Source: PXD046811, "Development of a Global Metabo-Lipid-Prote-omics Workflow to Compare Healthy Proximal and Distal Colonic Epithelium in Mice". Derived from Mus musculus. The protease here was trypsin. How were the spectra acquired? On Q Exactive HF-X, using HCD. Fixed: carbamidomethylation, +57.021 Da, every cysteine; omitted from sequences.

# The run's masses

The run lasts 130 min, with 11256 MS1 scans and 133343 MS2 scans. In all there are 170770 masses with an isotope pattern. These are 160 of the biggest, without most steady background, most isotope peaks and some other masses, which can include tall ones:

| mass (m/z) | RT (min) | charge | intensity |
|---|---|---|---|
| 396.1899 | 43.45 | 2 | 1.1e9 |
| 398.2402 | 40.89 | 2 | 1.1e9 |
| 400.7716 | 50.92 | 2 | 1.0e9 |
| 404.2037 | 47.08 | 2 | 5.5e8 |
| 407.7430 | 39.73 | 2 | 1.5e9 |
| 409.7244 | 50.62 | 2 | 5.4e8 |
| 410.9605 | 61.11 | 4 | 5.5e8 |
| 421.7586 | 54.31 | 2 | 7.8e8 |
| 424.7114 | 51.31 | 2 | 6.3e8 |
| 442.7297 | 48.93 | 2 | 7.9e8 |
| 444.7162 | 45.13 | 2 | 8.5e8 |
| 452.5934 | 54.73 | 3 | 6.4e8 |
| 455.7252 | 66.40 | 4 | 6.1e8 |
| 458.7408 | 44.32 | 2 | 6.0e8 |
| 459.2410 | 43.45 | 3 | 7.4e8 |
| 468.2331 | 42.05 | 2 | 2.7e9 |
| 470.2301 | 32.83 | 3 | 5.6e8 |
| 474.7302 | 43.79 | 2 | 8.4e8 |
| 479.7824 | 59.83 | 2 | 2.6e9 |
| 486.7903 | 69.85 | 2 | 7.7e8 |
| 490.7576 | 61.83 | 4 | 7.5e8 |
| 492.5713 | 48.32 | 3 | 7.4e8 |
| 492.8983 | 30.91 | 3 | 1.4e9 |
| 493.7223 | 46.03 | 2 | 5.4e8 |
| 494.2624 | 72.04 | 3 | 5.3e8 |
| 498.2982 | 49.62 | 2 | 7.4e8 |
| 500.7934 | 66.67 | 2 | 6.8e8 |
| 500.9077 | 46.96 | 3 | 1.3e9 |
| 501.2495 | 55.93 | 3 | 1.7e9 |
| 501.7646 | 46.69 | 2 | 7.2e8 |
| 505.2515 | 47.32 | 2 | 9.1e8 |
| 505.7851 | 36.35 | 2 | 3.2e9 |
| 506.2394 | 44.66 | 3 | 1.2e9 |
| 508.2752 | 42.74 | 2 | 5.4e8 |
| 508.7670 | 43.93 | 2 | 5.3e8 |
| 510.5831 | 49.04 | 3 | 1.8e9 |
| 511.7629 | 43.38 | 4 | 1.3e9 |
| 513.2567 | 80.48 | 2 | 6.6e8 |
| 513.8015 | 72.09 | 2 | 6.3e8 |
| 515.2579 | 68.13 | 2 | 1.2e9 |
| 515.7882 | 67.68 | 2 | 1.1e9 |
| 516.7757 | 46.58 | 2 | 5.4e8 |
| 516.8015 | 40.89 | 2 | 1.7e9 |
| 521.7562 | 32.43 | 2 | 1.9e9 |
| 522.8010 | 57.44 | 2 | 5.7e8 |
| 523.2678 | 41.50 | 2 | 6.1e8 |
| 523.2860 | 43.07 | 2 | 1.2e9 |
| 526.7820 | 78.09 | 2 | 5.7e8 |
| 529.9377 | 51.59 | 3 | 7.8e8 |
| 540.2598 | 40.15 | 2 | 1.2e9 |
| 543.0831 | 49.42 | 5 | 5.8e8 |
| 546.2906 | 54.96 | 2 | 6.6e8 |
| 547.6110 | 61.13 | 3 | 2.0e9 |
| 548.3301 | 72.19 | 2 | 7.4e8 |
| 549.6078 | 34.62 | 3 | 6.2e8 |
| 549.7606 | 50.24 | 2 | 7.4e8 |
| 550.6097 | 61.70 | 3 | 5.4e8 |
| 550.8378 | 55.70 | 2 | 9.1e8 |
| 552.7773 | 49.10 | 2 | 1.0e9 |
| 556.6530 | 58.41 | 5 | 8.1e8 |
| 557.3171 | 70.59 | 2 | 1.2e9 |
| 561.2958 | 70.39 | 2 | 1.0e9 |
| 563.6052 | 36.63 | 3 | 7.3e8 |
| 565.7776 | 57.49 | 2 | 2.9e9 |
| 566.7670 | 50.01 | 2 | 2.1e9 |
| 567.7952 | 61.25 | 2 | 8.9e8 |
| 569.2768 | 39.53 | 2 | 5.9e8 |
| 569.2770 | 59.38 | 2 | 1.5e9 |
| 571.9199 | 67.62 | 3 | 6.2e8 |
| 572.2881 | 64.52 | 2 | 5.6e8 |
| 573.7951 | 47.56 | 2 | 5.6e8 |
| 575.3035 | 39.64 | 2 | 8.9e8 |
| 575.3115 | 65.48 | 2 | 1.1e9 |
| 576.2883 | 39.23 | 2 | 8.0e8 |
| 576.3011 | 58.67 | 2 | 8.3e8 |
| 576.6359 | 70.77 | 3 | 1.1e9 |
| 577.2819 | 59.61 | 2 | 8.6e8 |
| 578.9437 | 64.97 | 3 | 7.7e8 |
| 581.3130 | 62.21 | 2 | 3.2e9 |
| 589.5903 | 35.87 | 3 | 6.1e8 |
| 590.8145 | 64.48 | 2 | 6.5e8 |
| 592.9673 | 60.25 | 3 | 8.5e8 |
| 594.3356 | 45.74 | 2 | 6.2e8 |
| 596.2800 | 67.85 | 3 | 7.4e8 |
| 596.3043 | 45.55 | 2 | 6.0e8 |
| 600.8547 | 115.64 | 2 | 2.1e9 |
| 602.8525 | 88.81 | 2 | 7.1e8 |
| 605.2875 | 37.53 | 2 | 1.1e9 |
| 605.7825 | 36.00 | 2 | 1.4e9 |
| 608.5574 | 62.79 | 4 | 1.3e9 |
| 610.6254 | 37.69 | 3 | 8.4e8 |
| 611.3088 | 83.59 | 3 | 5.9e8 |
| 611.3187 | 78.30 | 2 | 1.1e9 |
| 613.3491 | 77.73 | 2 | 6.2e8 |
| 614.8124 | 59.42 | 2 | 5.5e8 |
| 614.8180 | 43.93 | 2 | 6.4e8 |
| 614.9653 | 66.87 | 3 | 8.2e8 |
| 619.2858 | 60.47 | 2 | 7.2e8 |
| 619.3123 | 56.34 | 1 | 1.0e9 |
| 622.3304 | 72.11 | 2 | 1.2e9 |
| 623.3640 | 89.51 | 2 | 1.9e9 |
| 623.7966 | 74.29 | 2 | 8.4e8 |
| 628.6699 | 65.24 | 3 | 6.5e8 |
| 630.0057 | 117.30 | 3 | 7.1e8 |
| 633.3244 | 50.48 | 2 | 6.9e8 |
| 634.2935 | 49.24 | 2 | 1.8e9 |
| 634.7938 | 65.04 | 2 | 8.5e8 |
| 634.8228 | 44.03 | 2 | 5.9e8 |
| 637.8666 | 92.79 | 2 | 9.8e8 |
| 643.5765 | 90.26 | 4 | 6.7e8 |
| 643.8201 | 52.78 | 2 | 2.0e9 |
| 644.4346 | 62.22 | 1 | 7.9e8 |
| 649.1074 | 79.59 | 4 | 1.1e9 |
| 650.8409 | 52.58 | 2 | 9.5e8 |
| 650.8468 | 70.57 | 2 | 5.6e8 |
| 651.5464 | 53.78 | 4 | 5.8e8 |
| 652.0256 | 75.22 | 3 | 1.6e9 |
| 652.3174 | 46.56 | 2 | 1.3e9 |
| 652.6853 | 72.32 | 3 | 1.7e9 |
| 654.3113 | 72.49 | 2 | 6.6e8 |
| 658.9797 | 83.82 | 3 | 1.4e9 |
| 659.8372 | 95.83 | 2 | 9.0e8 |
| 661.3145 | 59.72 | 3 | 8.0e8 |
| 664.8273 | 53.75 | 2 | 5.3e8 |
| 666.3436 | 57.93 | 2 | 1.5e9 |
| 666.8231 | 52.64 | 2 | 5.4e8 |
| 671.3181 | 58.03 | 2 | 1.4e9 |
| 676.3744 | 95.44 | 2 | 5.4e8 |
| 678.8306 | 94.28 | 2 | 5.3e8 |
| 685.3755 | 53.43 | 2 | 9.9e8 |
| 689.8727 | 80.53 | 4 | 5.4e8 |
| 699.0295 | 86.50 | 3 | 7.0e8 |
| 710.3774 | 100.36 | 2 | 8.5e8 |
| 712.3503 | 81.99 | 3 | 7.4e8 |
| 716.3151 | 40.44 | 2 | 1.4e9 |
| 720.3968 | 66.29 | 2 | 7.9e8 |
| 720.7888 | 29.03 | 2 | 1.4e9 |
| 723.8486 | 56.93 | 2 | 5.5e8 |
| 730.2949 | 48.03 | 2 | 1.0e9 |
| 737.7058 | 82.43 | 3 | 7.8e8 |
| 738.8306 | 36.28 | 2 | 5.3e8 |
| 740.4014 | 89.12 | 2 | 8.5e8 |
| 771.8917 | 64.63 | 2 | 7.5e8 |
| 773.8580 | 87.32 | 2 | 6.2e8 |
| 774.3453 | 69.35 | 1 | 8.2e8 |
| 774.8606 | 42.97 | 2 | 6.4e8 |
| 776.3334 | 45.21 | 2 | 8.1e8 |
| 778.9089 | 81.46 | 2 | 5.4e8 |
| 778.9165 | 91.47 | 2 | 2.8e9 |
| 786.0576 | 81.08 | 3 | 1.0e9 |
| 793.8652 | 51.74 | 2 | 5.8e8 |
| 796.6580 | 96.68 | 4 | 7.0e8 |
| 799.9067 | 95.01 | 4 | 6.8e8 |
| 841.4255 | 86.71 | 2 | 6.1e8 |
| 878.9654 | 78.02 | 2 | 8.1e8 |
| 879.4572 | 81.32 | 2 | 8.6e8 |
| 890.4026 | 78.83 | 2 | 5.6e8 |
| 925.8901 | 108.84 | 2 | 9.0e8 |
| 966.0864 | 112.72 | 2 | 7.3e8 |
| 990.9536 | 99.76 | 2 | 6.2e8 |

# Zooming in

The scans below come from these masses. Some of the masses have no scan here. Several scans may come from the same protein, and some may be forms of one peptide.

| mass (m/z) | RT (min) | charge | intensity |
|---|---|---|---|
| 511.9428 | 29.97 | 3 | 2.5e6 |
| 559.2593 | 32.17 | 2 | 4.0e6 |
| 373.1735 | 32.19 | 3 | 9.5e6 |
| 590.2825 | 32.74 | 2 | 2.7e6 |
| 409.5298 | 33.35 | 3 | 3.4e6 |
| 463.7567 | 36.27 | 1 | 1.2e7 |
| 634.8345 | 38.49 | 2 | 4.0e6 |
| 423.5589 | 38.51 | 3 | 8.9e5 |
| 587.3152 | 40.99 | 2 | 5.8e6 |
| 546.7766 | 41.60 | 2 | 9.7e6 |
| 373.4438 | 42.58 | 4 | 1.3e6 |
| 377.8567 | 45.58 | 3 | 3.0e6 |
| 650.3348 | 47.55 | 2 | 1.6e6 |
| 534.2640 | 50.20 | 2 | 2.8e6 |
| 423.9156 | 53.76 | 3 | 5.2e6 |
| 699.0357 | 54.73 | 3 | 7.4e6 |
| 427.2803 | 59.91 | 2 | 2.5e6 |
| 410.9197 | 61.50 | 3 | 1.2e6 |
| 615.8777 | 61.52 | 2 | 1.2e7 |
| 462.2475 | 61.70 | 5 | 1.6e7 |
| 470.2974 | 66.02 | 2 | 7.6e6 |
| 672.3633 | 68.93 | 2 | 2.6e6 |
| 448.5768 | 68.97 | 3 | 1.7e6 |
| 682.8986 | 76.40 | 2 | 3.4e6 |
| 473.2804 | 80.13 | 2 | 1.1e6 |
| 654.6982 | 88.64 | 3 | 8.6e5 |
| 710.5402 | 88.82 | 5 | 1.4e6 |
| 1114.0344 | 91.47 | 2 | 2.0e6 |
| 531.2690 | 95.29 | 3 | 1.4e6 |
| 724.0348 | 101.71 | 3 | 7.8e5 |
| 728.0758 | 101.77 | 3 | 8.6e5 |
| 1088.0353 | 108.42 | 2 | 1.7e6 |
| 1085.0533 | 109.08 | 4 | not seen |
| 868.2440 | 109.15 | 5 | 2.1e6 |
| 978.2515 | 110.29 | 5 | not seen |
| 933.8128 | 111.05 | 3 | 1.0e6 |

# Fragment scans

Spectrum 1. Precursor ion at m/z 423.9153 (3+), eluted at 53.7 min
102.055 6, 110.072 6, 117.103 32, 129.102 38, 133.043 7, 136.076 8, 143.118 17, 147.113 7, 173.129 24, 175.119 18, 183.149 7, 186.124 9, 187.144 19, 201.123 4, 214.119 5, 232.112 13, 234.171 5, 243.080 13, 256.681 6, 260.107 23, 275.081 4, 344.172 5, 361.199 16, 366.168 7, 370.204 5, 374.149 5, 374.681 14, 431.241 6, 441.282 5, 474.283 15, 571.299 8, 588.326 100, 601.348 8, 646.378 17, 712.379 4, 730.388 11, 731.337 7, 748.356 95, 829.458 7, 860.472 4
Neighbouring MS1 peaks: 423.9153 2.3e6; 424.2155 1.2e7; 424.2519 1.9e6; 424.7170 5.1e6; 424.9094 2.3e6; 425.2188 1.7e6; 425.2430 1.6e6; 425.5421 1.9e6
Leading candidate: VKNVVEGIHFK
Chance of being right: 0.90
Ion assignments:
147.113 y1
431.241 y3
601.348 y5
730.388 y6
829.458 y7
441.282 b4
129.102 y1-H2O
712.379 y6-H2O
102.055 E immonium
110.072 H immonium

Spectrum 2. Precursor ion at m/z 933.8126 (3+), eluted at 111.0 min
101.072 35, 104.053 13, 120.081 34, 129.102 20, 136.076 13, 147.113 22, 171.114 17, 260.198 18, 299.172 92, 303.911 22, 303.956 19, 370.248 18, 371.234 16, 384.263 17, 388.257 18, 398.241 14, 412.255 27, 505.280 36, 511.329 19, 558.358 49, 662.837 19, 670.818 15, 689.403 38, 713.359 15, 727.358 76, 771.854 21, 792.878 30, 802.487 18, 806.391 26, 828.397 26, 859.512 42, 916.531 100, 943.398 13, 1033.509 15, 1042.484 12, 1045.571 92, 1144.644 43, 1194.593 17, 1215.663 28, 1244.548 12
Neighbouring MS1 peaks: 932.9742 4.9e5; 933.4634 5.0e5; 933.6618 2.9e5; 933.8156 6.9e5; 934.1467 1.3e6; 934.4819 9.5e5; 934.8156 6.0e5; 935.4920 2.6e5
Leading candidate: LGQIVADAGHSFQEMAVEGGIMGIQIK
Chance of being right: 0.99
Ion assignments:
147.113 y1
260.198 y2
388.257 y3
558.358 y5
689.403 y6
802.487 y7
859.512 y8
916.531 y9
1045.571 y10
1144.644 y11
1194.593 y23++
171.114 b2
299.172 b3
412.255 b4
511.329 b5
662.837 b13++
727.358 b14++
792.878 b15++
828.397 b16++
129.102 y1-H2O
370.248 y3-H2O
371.234 y3-NH3
384.263 a4
398.241 internal GQIV
101.072 Q immonium
104.053 M immonium
120.081 F immonium

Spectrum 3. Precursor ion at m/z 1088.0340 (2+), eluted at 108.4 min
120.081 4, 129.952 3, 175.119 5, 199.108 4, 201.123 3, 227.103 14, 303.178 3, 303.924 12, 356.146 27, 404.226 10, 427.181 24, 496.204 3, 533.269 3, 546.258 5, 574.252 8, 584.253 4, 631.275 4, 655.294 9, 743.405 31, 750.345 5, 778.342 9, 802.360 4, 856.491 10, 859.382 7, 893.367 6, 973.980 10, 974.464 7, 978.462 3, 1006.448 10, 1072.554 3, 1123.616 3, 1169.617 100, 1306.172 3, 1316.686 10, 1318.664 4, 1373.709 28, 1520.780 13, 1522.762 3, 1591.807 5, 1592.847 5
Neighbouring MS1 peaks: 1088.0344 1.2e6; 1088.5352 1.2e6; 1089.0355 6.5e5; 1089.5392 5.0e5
Leading candidate: DLPEEAFGFPSELPLETQR
Chance of being right: 0.99
Ion assignments:
175.119 y1
303.178 y2
404.226 y3
533.269 y4
743.405 y6
856.491 y7
1072.554 y9
1169.617 y10
1316.686 y11
1373.709 y12
1520.780 y13
1591.807 y14
973.980 y17++
584.253 b5
655.294 b6
802.360 b7
859.382 b8
1006.448 b9
201.123 a2
978.462 a9
199.108 internal PE-CO
227.103 internal PE
356.146 internal PEE
427.181 internal PEEA
574.252 internal PEEAF
631.275 internal PEEAFG
120.081 F immonium

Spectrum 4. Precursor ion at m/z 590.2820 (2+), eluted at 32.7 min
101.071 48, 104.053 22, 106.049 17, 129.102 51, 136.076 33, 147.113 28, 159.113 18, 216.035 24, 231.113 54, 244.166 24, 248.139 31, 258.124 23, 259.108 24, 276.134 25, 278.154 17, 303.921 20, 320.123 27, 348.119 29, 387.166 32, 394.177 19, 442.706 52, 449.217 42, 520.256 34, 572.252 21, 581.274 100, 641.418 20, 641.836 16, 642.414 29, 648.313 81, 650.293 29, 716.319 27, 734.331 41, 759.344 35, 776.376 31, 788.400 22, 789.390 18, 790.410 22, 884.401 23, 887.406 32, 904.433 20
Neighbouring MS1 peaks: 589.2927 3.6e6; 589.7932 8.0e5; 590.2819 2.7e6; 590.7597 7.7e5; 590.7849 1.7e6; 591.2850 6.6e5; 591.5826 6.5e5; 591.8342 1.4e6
Leading candidate: QFQQGAAGNMK
Chance of being right: 0.99
Ion assignments:
147.113 y1
278.154 y2
449.217 y4
520.256 y5
648.313 y7
776.376 y8
904.433 y9
276.134 b2
129.102 y1-H2O
759.344 y8-NH3
887.406 y9-NH3
258.124 b2-H2O
259.108 b2-NH3
387.166 b3-NH3
572.252 b5-NH3
884.401 b9-H2O
101.071 a1
248.139 a2
581.274 parent-H2O++
104.053 M immonium

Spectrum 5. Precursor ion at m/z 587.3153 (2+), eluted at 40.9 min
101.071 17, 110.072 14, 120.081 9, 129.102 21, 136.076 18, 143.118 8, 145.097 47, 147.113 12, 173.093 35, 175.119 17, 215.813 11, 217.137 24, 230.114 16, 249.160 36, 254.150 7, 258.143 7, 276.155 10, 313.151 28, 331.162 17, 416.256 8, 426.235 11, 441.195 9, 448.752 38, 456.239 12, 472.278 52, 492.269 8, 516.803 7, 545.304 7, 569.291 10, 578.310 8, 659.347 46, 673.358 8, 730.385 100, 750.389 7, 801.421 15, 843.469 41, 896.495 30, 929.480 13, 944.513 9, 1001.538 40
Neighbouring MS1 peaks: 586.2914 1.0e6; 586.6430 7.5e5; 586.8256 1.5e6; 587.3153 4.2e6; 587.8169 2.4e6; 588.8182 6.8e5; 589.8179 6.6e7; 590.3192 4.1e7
Leading candidate: TAGTIAANEAVR
Chance of being right: 0.99
Ion assignments:
175.119 y1
659.347 y6
730.385 y7
843.469 y8
944.513 y9
1001.538 y10
173.093 b2
230.114 b3
331.162 b4
492.269 y10-H2O++
313.151 b4-H2O
426.235 b5-H2O
145.097 a2
578.310 parent-H2O++

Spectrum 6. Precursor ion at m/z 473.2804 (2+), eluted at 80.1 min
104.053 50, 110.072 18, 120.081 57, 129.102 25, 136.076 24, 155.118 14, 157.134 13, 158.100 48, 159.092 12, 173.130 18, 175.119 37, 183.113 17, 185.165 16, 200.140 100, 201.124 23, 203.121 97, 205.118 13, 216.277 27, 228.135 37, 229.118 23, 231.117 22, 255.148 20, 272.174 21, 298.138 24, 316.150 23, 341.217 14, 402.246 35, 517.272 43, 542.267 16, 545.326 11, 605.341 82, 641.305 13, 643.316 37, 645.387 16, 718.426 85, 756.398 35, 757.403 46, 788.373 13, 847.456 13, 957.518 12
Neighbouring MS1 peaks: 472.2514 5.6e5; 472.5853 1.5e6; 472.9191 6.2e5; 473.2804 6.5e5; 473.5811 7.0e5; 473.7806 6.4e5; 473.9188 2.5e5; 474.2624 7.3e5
Leading candidate: NLLGLYPR
Chance of being right: 0.95
Ion assignments:
175.119 y1
272.174 y2
605.341 y5
718.426 y6
228.135 b2
341.217 b3
255.148 y2-NH3
200.140 a2
136.076 Y immonium
Probably mixed in: VAHGEFFIDGLGR/3 at m/z 473.25, with y4 402.246, y5 517.272, b6 641.305, b7 788.373

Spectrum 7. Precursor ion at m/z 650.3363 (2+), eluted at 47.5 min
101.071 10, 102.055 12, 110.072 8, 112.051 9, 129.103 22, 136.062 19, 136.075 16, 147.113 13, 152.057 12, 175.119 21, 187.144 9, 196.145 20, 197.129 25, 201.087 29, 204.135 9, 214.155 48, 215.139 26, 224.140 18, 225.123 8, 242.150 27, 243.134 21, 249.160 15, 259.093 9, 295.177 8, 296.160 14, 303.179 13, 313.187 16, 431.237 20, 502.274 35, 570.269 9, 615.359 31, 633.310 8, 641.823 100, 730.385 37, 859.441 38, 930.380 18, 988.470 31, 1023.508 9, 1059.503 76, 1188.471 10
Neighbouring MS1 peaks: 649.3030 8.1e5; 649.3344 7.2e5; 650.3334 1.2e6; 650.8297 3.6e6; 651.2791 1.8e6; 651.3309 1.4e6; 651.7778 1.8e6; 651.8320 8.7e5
Leading candidate: LYLEREEYGK
Chance of being right: 0.90
Ion assignments:
147.113 y1
204.135 y2
1023.508 y8
129.103 y1-H2O
249.160 a2
641.823 parent-NH3++
102.055 E immonium
136.075 Y immonium

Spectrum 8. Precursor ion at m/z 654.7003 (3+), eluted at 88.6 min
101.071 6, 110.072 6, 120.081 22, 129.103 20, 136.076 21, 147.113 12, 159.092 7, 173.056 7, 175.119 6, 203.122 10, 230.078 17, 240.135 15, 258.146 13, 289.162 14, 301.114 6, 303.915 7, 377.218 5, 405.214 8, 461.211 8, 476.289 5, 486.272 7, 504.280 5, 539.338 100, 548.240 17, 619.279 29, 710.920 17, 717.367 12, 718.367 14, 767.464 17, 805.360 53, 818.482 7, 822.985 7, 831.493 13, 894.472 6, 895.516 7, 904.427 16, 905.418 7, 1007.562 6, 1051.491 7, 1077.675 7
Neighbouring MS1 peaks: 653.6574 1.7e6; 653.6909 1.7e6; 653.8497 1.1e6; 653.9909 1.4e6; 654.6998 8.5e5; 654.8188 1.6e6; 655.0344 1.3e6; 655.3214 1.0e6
Leading candidate: DGGAQLLFRPLLNKYEK
Chance of being right: 0.90
Ion assignments:
147.113 y1
710.920 y11++
767.464 y12++
831.493 y13++
895.516 y15++
173.056 b2
230.078 b3
301.114 b4
129.103 y1-H2O
258.146 y2-H2O
822.985 y13-NH3++
101.071 Q immonium
120.081 F immonium
136.076 Y immonium

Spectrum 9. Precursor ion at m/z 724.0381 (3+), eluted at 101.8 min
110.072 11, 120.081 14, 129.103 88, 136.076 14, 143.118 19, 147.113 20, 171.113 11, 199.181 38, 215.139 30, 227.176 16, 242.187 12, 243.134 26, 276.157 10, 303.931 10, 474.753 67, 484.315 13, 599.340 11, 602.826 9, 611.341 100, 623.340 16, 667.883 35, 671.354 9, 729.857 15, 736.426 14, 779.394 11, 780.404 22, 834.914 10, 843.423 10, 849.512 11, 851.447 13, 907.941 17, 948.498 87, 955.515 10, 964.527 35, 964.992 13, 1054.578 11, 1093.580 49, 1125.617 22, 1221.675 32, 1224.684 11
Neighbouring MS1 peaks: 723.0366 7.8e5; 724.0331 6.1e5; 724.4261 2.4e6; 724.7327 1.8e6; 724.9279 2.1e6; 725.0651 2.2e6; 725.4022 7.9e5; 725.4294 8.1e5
Leading candidate: ELLEQVAEFEKAEFVSSSK
Chance of being right: 0.90
Ion assignments:
147.113 y1
729.857 y13++
779.394 y14++
843.423 y15++
907.941 y16++
243.134 b2
129.103 y1-H2O
834.914 y15-NH3++
215.139 a2
120.081 F immonium
Probably mixed in: ILKEDILSFLEK/2 at m/z 724.43, with b2 227.176, y2 276.157, b4 484.315, b5 599.340, y5 623.340, y6 736.426, y7 849.512, y9 1093.580, y10 1221.675

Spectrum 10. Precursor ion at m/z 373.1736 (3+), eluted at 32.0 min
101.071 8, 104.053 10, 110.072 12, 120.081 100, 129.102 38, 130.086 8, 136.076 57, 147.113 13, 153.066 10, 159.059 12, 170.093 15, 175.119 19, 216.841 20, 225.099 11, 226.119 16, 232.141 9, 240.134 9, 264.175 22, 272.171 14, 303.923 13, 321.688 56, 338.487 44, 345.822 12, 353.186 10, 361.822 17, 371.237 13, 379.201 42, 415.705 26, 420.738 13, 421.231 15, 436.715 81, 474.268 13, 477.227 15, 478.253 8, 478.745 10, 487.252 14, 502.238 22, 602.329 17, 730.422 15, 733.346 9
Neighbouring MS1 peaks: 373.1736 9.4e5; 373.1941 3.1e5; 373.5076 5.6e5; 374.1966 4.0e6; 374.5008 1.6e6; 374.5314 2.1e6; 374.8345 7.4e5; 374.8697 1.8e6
Leading candidate: NMDDDRVPR
Chance of being right: 0.99
Ion assignments:
175.119 y1
272.171 y2
371.237 y3
264.175 y4++
321.688 y5++
379.201 y6++
436.715 y7++
502.238 y8++
104.053 M immonium

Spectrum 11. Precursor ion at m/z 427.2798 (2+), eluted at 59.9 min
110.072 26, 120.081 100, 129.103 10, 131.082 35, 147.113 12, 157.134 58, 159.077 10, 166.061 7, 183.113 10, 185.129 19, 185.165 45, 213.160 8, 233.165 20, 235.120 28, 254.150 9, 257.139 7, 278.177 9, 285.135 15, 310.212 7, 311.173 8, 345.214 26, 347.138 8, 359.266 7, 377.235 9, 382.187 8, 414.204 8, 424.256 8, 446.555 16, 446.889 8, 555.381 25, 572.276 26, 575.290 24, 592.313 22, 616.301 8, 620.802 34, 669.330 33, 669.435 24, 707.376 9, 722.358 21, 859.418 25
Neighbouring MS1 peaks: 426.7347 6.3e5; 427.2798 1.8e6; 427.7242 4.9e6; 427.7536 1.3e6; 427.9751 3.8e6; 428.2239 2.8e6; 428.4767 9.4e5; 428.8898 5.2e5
Leading candidate: ALNPVLVK
Chance of being right: 0.98
Ion assignments:
147.113 y1
359.266 y3
669.435 y6
185.129 b2
129.103 y1-H2O
157.134 a2

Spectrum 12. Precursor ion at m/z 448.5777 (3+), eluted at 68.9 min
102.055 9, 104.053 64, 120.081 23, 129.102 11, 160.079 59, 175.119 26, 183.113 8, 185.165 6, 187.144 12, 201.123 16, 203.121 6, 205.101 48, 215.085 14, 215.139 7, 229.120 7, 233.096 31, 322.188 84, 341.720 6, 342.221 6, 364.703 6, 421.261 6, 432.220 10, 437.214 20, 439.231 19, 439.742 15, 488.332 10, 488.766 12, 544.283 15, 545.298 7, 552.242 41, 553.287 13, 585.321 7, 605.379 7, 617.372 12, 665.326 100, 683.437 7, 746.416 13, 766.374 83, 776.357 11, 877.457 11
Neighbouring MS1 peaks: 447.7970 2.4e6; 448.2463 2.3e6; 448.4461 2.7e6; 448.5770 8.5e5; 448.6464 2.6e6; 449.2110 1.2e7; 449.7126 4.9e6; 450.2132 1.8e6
Leading candidate: KIDLDVDIEQR
Chance of being right: 0.90
Ion assignments:
175.119 y1
432.220 y3
545.298 y4
585.321 b5
102.055 E immonium

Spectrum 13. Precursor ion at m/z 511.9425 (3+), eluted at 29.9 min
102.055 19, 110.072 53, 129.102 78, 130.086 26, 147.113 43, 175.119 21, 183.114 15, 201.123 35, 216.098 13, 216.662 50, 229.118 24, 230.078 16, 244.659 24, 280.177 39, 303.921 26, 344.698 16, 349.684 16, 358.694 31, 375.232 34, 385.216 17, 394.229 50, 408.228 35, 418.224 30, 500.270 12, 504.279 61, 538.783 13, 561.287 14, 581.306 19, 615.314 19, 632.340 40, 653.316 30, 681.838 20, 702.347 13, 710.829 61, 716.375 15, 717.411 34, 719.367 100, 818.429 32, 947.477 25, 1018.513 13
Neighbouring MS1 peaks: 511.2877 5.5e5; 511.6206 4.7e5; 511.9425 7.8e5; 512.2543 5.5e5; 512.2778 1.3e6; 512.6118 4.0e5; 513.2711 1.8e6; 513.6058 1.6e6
Leading candidate: HKHIAEVSQEVTR
Chance of being right: 0.99
Ion assignments:
175.119 y1
375.232 y3
504.279 y4
632.340 y5
719.367 y6
818.429 y7
947.477 y8
1018.513 y9
716.375 b6
358.694 b6++
408.228 b7++
615.314 y5-NH3
702.347 y6-NH3
385.216 b3-H2O
349.684 b6-H2O++
183.114 internal VT-H2O
201.123 internal VT
216.098 internal SQ
229.118 internal EV
102.055 E immonium
110.072 H immonium

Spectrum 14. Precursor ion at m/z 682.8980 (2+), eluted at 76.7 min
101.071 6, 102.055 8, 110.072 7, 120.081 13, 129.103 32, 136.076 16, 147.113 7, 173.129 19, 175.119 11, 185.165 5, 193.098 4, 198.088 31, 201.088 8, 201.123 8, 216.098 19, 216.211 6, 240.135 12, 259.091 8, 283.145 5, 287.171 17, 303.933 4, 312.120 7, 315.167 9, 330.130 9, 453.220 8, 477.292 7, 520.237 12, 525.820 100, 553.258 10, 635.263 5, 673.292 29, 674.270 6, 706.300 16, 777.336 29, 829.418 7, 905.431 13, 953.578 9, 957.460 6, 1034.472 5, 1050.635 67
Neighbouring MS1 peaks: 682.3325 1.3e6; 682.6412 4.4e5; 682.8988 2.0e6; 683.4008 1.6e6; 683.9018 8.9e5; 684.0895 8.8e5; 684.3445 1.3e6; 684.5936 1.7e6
Leading candidate: GSAVPPSTVLLAPR
Chance of being right: 0.90
Ion assignments:
175.119 y1
953.578 y9
477.292 y9++
1050.635 y10
525.820 y10++
216.098 b3
315.167 b4
198.088 b3-H2O
287.171 a4
173.129 internal TV-CO
201.123 internal TV

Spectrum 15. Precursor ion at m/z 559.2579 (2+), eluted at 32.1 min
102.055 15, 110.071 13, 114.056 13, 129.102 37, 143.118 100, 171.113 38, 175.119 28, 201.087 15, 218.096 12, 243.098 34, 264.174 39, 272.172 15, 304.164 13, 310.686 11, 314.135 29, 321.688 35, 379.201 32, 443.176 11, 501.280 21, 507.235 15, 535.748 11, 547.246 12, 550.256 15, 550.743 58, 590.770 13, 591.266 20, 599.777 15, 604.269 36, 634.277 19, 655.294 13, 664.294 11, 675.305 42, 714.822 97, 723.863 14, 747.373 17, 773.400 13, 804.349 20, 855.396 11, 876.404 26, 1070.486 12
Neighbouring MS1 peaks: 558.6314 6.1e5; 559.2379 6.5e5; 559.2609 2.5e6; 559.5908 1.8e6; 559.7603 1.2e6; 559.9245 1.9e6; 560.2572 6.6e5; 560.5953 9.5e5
The same neutral mass as scan 10, in a different charge state and at about the same time. The peaks in common include scan 10's y1, y2, y4++, y5++ and y6++.
Leading candidate: NMDDDRVPR
Chance of being right: 0.98
Ion assignments:
175.119 y1
272.172 y2
264.174 y4++
321.688 y5++
379.201 y6++
855.396 y7-NH3
218.096 a2
550.256 parent-H2O++
550.743 parent-NH3++

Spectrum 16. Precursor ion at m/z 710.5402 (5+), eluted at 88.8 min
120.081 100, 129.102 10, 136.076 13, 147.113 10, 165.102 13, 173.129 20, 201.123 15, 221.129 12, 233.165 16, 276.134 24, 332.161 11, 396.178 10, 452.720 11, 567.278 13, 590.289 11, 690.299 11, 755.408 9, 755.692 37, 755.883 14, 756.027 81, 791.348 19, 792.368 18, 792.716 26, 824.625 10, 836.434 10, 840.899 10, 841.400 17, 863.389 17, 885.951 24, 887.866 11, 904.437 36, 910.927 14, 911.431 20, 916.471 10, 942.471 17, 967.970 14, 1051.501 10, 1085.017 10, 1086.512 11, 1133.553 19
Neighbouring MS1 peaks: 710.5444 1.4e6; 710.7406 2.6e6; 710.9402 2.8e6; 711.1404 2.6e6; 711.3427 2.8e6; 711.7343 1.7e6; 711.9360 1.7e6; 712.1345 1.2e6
Leading candidate: MMDPRVLHHMGGMAGLQSMMRQFQQGAAGNMK selected as M+2
Chance of being right: 0.40
Alternative assignments: M[+15.9949]LLAAGSAAAGNNHRDDDTASVTSLNSSATGRCLK, 0.20; none of these, 0.40
Another sequence also explains some of the peaks.
Ion assignments under the best match:
147.113 y1
904.437 y9
452.720 y9++
1051.501 y10
590.289 y11++
129.102 y1-H2O
120.081 F immonium

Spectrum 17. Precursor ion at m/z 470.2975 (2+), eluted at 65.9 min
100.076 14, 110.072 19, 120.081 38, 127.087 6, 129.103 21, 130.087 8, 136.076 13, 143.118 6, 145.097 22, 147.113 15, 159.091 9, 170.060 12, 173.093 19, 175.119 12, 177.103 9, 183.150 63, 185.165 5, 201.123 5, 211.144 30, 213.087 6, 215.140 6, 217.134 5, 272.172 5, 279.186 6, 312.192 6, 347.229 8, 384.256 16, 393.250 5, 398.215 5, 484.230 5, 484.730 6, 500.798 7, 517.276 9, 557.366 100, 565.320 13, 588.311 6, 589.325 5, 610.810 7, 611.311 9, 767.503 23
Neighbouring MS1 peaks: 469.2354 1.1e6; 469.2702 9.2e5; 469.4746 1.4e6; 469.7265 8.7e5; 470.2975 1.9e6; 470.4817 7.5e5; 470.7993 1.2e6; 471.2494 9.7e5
Leading candidate: ATPIPITVK
Chance of being right: 0.98
Ion assignments:
147.113 y1
347.229 y3
557.366 y5
279.186 y5++
767.503 y7
384.256 y7++
173.093 b2
129.103 y1-H2O
130.087 y1-NH3
145.097 a2
312.192 internal TPI

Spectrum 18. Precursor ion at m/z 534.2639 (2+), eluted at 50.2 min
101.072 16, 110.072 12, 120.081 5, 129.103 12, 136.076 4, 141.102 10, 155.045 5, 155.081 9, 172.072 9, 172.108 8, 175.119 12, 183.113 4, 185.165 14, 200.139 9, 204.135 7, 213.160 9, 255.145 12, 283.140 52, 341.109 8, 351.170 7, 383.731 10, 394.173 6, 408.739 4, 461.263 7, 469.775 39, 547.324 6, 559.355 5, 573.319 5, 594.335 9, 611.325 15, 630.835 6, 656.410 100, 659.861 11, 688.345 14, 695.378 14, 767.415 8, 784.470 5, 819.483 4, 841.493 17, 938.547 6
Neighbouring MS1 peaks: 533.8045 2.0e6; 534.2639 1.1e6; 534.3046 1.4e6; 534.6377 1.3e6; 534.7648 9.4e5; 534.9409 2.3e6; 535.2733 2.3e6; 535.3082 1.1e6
Leading candidate: GNEGVFIM[+15.9949]GK
Chance of being right: 0.90
Ion assignments:
204.135 y2
351.170 y3
611.325 y5
767.415 y7
172.072 b2
129.103 y1-H2O
547.324 y5-CH4SO
155.045 b2-NH3
341.109 b4-NH3
120.081 F immonium
Probably mixed in: GAPGQPGTILR/2 at m/z 533.80, with y1 175.119, b4 283.140, y5 559.355, y6 656.410, y7 784.470, y8 841.493, y9 938.547

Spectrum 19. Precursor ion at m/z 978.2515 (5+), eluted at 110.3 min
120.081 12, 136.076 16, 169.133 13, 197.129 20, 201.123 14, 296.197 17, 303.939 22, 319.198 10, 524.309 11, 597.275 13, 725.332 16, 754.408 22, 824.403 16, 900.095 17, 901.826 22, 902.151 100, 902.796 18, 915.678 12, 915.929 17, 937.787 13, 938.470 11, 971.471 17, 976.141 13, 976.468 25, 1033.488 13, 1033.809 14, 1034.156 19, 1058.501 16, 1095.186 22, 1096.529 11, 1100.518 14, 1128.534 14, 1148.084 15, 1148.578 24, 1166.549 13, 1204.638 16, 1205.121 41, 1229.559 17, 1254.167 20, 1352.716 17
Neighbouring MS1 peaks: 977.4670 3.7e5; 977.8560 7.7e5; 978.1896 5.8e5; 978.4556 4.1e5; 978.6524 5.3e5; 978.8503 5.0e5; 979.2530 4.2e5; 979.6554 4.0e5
Leading candidate: no reliable match

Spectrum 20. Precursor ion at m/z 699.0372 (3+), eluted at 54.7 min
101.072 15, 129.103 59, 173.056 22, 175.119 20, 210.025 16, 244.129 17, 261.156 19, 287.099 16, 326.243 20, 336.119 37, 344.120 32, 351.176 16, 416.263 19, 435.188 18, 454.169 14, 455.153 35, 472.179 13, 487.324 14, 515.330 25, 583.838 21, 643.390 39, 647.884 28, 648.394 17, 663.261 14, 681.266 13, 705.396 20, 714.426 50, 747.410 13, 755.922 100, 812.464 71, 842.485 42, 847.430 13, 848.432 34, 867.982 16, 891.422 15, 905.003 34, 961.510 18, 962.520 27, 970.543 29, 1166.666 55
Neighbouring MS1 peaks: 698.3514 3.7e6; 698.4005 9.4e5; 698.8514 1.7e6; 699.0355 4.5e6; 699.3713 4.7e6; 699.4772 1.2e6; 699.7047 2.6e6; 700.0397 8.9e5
Leading candidate: DGNGQITDKPVQQAQVQIR
Chance of being right: 0.99
Ion assignments:
175.119 y1
416.263 y3
515.330 y4
643.390 y5
714.426 y6
842.485 y7
970.543 y8
1166.666 y10
583.838 y10++
647.884 y11++
705.396 y12++
755.922 y13++
812.464 y14++
905.003 y16++
173.056 b2
287.099 b3
344.120 b4
472.179 b5
747.410 y13-NH3++
867.982 y15-NH3++
454.169 b5-H2O
455.153 b5-NH3
244.129 internal DK
101.072 Q immonium

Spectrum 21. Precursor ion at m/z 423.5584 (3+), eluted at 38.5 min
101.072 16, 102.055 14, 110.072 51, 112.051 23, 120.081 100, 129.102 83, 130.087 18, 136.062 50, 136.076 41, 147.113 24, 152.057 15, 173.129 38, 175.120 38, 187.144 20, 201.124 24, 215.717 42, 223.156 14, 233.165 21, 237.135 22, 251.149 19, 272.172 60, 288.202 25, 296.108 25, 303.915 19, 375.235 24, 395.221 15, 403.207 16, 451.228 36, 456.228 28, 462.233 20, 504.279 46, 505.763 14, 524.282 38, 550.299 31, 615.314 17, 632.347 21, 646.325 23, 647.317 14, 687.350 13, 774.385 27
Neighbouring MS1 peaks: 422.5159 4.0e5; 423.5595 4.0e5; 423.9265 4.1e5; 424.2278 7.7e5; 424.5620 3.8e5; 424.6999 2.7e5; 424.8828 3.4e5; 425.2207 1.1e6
Compared with scan 13, the neutral mass is about 265.15 Da lighter. Shared peaks include that scan's y1, y3, y4 and y5. Shifted by that mass: scan 13's b6 to 451.228 (b4 here).
Leading candidate: HIAEVSQEVTR
Chance of being right: 0.99
Ion assignments:
175.120 y1
375.235 y3
504.279 y4
632.347 y5
251.149 b2
451.228 b4
550.299 b5
615.314 y5-NH3
223.156 a2
101.072 Q immonium
102.055 E immonium
110.072 H immonium

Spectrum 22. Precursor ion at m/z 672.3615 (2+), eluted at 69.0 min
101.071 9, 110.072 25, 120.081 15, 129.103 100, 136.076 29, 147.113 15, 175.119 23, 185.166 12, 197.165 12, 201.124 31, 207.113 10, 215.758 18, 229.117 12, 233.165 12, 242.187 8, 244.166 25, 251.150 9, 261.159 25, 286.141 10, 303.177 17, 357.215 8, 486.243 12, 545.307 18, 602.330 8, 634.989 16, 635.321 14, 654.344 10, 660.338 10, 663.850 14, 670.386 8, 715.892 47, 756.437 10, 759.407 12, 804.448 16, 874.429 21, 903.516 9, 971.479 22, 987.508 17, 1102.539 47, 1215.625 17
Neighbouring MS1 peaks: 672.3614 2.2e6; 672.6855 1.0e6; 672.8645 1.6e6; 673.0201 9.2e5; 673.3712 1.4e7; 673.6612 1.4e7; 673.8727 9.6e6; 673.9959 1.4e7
Leading candidate: KIDLDVDIEQR
Chance of being right: 0.99
Ion assignments:
175.119 y1
303.177 y2
545.307 y4
660.338 y5
759.407 y6
874.429 y7
987.508 y8
1102.539 y9
1215.625 y10
242.187 b2
357.215 b3
663.850 parent-NH3++
101.071 Q immonium

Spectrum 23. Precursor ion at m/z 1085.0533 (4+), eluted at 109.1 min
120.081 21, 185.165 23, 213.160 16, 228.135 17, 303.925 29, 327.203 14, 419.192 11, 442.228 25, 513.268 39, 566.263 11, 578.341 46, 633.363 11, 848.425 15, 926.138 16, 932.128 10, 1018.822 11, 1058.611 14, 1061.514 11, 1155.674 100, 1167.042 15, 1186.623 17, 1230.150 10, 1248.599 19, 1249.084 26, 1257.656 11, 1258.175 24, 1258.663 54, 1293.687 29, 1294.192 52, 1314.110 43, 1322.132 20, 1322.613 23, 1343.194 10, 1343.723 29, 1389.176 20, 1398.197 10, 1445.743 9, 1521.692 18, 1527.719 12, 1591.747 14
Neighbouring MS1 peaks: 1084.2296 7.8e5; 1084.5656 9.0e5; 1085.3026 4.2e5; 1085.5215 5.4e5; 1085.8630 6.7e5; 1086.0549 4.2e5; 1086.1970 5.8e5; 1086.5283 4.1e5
Leading candidate: VLLALFCHEPCRPLHQLATDSTFSMEQPGGTLDLTLIR
Chance of being right: 0.60
Alternative assignments: none of these, 0.40
Ion assignments:
1058.611 y10
1155.674 y11
578.341 y11++
213.160 b2
1186.623 b20++
932.128 b24+++
1527.719 b26++
1018.822 b26+++
1591.747 b27++
1061.514 b27+++
633.363 y12-H2O++
1322.613 b11-H2O
1389.176 b24-NH3++
185.165 a2
120.081 F immonium

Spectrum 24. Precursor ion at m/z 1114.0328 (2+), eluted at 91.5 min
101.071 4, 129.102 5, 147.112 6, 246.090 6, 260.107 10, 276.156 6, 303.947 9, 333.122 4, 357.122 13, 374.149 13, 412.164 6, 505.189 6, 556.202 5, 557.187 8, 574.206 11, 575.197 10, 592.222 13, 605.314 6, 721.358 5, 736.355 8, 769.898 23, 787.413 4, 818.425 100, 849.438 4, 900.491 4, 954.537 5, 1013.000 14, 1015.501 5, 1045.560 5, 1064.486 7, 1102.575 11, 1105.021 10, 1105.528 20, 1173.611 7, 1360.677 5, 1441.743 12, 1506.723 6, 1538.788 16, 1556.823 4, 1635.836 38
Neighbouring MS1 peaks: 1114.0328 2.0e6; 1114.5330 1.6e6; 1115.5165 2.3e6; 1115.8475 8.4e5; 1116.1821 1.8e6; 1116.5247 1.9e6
Leading candidate: QMNMSPPPGNAGPVIMSLEEK
Chance of being right: 0.99
Ion assignments:
147.112 y1
276.156 y2
605.314 y5
736.355 y6
849.438 y7
1045.560 y9
1102.575 y10
1173.611 y11
1441.743 y14
1538.788 y15
769.898 y15++
1635.836 y16
818.425 y16++
260.107 b2
374.149 b3
505.189 b4
592.222 b5
129.102 y1-H2O
357.122 b3-NH3
574.206 b5-H2O
575.197 b5-NH3
101.071 a1
1105.021 parent-H2O++
1105.528 parent-NH3++
246.090 internal MN
333.122 internal NMS

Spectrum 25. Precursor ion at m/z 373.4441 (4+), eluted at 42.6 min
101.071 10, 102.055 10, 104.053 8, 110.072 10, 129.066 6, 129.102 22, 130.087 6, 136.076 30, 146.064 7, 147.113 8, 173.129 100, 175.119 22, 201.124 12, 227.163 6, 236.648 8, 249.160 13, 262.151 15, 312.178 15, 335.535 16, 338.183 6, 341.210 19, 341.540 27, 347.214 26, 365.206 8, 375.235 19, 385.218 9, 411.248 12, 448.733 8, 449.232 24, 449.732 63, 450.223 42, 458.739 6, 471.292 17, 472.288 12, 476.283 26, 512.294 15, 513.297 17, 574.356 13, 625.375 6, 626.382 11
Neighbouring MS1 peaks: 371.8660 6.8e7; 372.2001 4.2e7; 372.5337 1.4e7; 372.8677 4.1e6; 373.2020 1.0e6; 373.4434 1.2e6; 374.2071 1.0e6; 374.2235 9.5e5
Leading candidate: VREMEEEAEKLK
Chance of being right: 0.60
Alternative assignments: none of these, 0.40
Ion assignments:
147.113 y1
385.218 b3
129.102 y1-H2O
130.087 y1-NH3
102.055 E immonium
104.053 M immonium

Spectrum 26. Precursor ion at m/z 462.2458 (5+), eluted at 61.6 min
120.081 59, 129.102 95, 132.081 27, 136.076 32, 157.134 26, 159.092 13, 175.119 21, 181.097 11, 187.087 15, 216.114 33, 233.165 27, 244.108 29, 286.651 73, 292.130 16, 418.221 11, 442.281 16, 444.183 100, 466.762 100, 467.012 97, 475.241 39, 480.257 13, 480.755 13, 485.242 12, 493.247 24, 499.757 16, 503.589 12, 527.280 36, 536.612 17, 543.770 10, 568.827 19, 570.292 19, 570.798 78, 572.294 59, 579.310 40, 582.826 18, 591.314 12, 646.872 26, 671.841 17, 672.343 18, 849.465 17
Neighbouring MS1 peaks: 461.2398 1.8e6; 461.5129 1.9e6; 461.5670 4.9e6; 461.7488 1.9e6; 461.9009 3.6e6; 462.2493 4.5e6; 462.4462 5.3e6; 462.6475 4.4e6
Leading candidate: RGDDARPGPWRPFVKPGGWR
Chance of being right: 0.90
Ion assignments:
175.119 y1
418.221 y3
475.241 y4
572.294 y5
286.651 y5++
444.183 b4
503.589 b13+++
536.612 b14+++
579.310 b15+++
672.343 b12-H2O++
120.081 F immonium
159.092 W immonium

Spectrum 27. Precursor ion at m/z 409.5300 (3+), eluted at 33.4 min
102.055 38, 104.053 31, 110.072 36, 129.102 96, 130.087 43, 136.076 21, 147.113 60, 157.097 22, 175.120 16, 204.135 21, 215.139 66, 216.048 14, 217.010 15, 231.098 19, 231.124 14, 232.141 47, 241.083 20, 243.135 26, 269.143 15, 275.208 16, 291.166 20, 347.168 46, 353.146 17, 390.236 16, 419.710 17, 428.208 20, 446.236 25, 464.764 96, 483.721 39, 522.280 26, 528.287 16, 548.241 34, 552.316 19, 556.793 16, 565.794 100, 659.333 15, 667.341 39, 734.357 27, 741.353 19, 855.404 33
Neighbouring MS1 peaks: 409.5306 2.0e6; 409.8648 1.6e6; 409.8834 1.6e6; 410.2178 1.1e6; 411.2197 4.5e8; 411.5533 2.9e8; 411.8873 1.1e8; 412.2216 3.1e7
Leading candidate: GQHELSEVDGR
Chance of being right: 0.90
Ion assignments:
175.120 y1
232.141 y2
347.168 y3
446.236 y4
548.241 b5-NH3
102.055 E immonium
110.072 H immonium

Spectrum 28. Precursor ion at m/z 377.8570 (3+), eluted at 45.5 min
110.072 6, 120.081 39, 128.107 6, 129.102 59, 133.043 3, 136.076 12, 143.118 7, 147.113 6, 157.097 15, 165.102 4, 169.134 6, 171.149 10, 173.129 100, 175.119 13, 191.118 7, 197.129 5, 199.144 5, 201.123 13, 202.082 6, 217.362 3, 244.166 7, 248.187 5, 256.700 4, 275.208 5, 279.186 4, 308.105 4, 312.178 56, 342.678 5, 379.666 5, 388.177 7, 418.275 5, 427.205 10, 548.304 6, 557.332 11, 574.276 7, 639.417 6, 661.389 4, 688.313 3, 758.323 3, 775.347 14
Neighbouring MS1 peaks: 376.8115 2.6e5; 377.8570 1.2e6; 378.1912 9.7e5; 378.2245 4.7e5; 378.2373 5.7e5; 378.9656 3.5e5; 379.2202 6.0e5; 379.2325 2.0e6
Leading candidate: LKSDEDEPAK
Chance of being right: 0.60
Alternative assignments: none of these, 0.40
Ion assignments:
147.113 y1
688.313 b6
129.102 y1-H2O
201.123 y2-NH3

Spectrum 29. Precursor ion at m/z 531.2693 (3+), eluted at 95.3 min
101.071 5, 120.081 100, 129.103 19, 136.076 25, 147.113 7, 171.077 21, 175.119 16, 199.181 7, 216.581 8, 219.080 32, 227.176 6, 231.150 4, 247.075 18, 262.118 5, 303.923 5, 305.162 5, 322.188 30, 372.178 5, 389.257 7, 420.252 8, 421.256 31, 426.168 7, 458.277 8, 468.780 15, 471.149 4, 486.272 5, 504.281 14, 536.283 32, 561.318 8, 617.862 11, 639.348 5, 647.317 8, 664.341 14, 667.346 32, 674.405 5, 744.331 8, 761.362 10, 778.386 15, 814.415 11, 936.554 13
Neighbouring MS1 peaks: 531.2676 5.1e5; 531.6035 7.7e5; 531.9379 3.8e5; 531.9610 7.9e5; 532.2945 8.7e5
Leading candidate: KLFDYFNQDVFR
Chance of being right: 0.99
Ion assignments:
175.119 y1
322.188 y2
421.256 y3
536.283 y4
664.341 y5
778.386 y6
389.257 b3
504.281 b4
667.346 b5
814.415 b6
305.162 y2-NH3
647.317 y5-NH3
761.362 y6-NH3
486.272 b4-H2O
639.348 a5
262.118 internal FN
426.168 internal FDY
101.071 Q immonium
120.081 F immonium
136.076 Y immonium

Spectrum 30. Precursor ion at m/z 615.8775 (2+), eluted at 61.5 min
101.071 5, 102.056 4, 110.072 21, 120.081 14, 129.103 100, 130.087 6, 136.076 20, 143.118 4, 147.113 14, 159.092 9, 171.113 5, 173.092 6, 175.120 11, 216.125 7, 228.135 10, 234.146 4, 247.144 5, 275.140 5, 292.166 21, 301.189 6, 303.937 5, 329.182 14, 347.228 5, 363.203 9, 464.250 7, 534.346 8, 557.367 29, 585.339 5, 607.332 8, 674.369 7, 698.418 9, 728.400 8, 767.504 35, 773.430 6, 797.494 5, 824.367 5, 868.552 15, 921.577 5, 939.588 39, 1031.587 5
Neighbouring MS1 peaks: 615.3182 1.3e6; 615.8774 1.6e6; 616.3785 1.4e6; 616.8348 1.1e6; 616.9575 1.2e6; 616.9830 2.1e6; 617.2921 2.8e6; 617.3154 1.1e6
Compared with scan 17, this peptide measures about 291.16 Da heavier. Recurring here: scan 17's y1, y3, y5 and y7. Shifted by that mass: that scan's b2 to 464.250 (b4 here).
Leading candidate: YKATPIPITVK
Chance of being right: 0.99
Ion assignments:
147.113 y1
347.228 y3
557.367 y5
767.504 y7
868.552 y8
939.588 y9
534.346 y10++
292.166 b2
363.203 b3
464.250 b4
129.103 y1-H2O
130.087 y1-NH3
921.577 y9-H2O
275.140 b2-NH3
329.182 b6-NH3++
173.092 internal AT
301.189 internal KAT
136.076 Y immonium
Probably mixed in: EASFVLHTISK/2 at m/z 616.34, with y2 234.146, y5 585.339, y6 698.418, y7 797.494, y9 1031.587

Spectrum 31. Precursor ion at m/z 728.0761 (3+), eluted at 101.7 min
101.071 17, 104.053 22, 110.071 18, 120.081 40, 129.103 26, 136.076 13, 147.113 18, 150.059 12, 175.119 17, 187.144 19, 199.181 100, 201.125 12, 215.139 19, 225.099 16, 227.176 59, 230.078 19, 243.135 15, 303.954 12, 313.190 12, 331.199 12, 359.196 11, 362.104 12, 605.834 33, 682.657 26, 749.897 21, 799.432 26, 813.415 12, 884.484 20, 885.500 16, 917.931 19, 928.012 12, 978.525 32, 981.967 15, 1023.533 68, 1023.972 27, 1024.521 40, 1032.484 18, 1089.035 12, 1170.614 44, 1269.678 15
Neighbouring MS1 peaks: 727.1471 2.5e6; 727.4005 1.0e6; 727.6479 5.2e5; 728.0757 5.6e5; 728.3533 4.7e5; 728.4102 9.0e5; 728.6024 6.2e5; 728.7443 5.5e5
Leading candidate: LLTSGIVTQVFPLHDTEALK
Chance of being right: 0.99
Ion assignments:
147.113 y1
813.415 y7
1023.533 y9
1170.614 y10
1269.678 y11
749.897 y13++
799.432 y14++
884.484 y16++
928.012 y17++
978.525 y18++
227.176 b2
129.103 y1-H2O
199.181 a2
187.144 internal LT-CO
201.125 internal VT
215.139 internal LT
101.071 Q immonium
110.071 H immonium
120.081 F immonium

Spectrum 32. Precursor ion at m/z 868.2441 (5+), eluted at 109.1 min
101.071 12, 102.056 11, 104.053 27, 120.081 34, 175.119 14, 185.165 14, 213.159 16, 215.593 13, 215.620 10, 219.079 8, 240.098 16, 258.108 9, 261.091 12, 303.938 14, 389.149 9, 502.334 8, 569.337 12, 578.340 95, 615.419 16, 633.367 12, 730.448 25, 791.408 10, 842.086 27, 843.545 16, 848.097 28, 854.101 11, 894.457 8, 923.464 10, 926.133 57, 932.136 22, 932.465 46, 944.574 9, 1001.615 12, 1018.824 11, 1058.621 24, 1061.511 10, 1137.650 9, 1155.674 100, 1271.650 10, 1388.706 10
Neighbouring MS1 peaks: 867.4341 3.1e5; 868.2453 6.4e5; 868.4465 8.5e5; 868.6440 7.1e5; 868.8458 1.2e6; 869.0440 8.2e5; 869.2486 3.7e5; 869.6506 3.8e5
Leading candidate: VLLALFCHEPCRPLHQLATDSTFSMEQPGGTLDLTLIR
Chance of being right: 0.90
Ion assignments:
175.119 y1
502.334 y4
615.419 y5
730.448 y6
944.574 y8
1058.621 y10
1155.674 y11
578.340 y11++
213.159 b2
791.408 b20+++
854.101 b22+++
932.136 b24+++
1018.824 b26+++
1061.511 b27+++
1137.650 y11-H2O
569.337 y11-H2O++
633.367 y12-H2O++
1271.650 b22-H2O++
1388.706 b24-H2O++
185.165 a2
219.079 internal SM
240.098 internal EQ-H2O
258.108 internal EQ
261.091 internal ME
389.149 internal MEQ
101.071 Q immonium
102.056 E immonium
104.053 M immonium
120.081 F immonium
932.465 b24+++ iso1

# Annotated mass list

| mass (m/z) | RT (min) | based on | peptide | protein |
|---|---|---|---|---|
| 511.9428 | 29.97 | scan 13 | HKHIAEVSQEVTR | Stxbp1 |
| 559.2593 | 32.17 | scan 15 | NMDDDRVPR | Eif3a |
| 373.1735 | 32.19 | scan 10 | NMDDDRVPR | Eif3a |
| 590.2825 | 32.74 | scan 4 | QFQQGAAGNMK | Srp54 |
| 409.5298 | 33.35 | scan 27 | GQHELSEVDGR | Dsg2 |
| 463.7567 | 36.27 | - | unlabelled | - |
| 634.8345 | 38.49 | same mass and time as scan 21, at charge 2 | HIAEVSQEVTR | Stxbp1 |
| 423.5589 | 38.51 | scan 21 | HIAEVSQEVTR | Stxbp1 |
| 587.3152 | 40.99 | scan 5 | TAGTIAANEAVR | Dsg2 |
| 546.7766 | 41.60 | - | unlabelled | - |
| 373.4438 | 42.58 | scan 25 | VREMEEEAEKLK (uncertain) | Pabpn1, if the peptide is right |
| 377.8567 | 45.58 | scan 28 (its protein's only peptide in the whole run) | LKSDEDEPAK (uncertain) | Fsaf1, if the peptide is right (rests on one peptide) |
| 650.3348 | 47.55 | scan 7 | LYLEREEYGK | Cops2 |
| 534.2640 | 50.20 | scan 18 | GNEGVFIM[+15.9949]GK | Sgcb |
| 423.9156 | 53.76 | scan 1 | VKNVVEGIHFK | Dsg2 |
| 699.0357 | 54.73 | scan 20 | DGNGQITDKPVQQAQVQIR | Dsg2 |
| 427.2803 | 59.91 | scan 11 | ALNPVLVK | Slc26a2 |
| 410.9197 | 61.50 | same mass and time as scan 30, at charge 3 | YKATPIPITVK | Dsg2 |
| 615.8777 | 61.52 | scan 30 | YKATPIPITVK | Dsg2 |
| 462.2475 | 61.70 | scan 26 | RGDDARPGPWRPFVKPGGWR | Eif3a |
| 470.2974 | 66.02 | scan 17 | ATPIPITVK | Dsg2 |
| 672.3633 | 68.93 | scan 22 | KIDLDVDIEQR | Dsg2 |
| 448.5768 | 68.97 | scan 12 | KIDLDVDIEQR | Dsg2 |
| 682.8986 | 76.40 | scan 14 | GSAVPPSTVLLAPR | Dsg2 |
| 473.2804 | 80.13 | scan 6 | NLLGLYPR | Tp53bp2 (or a close relative) |
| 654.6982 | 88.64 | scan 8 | DGGAQLLFRPLLNKYEK | Ano10 |
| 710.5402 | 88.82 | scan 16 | MMDPRVLHHMGGMAGLQSMMRQFQQGAAGNMK selected as M+2 (only a guess) | Srp54, if the peptide is right |
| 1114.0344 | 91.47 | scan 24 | QMNMSPPPGNAGPVIMSLEEK | Pabpn1 |
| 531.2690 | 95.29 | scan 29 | KLFDYFNQDVFR | Inpp5a |
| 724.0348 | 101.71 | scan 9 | ELLEQVAEFEKAEFVSSSK | Lztfl1 |
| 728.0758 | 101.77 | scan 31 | LLTSGIVTQVFPLHDTEALK | Ano10 |
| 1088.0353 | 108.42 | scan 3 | DLPEEAFGFPSELPLETQR | Slc26a2 |
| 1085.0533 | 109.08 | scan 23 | VLLALFCHEPCRPLHQLATDSTFSMEQPGGTLDLTLIR (uncertain) | Trim28, if the peptide is right |
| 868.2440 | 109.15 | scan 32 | VLLALFCHEPCRPLHQLATDSTFSMEQPGGTLDLTLIR | Trim28 |
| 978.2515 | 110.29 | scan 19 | unlabelled | - |
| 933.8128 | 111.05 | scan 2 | LGQIVADAGHSFQEMAVEGGIMGIQIK | P2rx4 |

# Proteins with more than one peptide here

- Scans 1, 5, 12, 14, 17, 20, 22, 27 and 30: 8 peptides of Desmoglein-2 (Dsg2, O55111). These scans cover residues 248-266, 373-394, 713-723, 741-752, 848-858 and 946-959 of its 1122 residues.
- Scans 3 and 11: 2 peptides of Sulfate transporter (Slc26a2, Q62273). These scans cover residues 15-33 and 603-610 of its 739 residues.
- Scans 8 and 31: 2 peptides of Anoctamin-10 (Ano10, Q8BH79). These scans cover residues 45-61 and 161-180 of its 659 residues.
- Scans 10, 15 and 26: 2 peptides of Eukaryotic translation initiation factor 3 subunit A (Eif3a, P23116). These scans cover residues 1112-1140 of its 1344 residues.
- Scans 13 and 21: 2 peptides of Syntaxin-binding protein 1 (Stxbp1, O08599). These scans cover residues 293-305 of its 594 residues.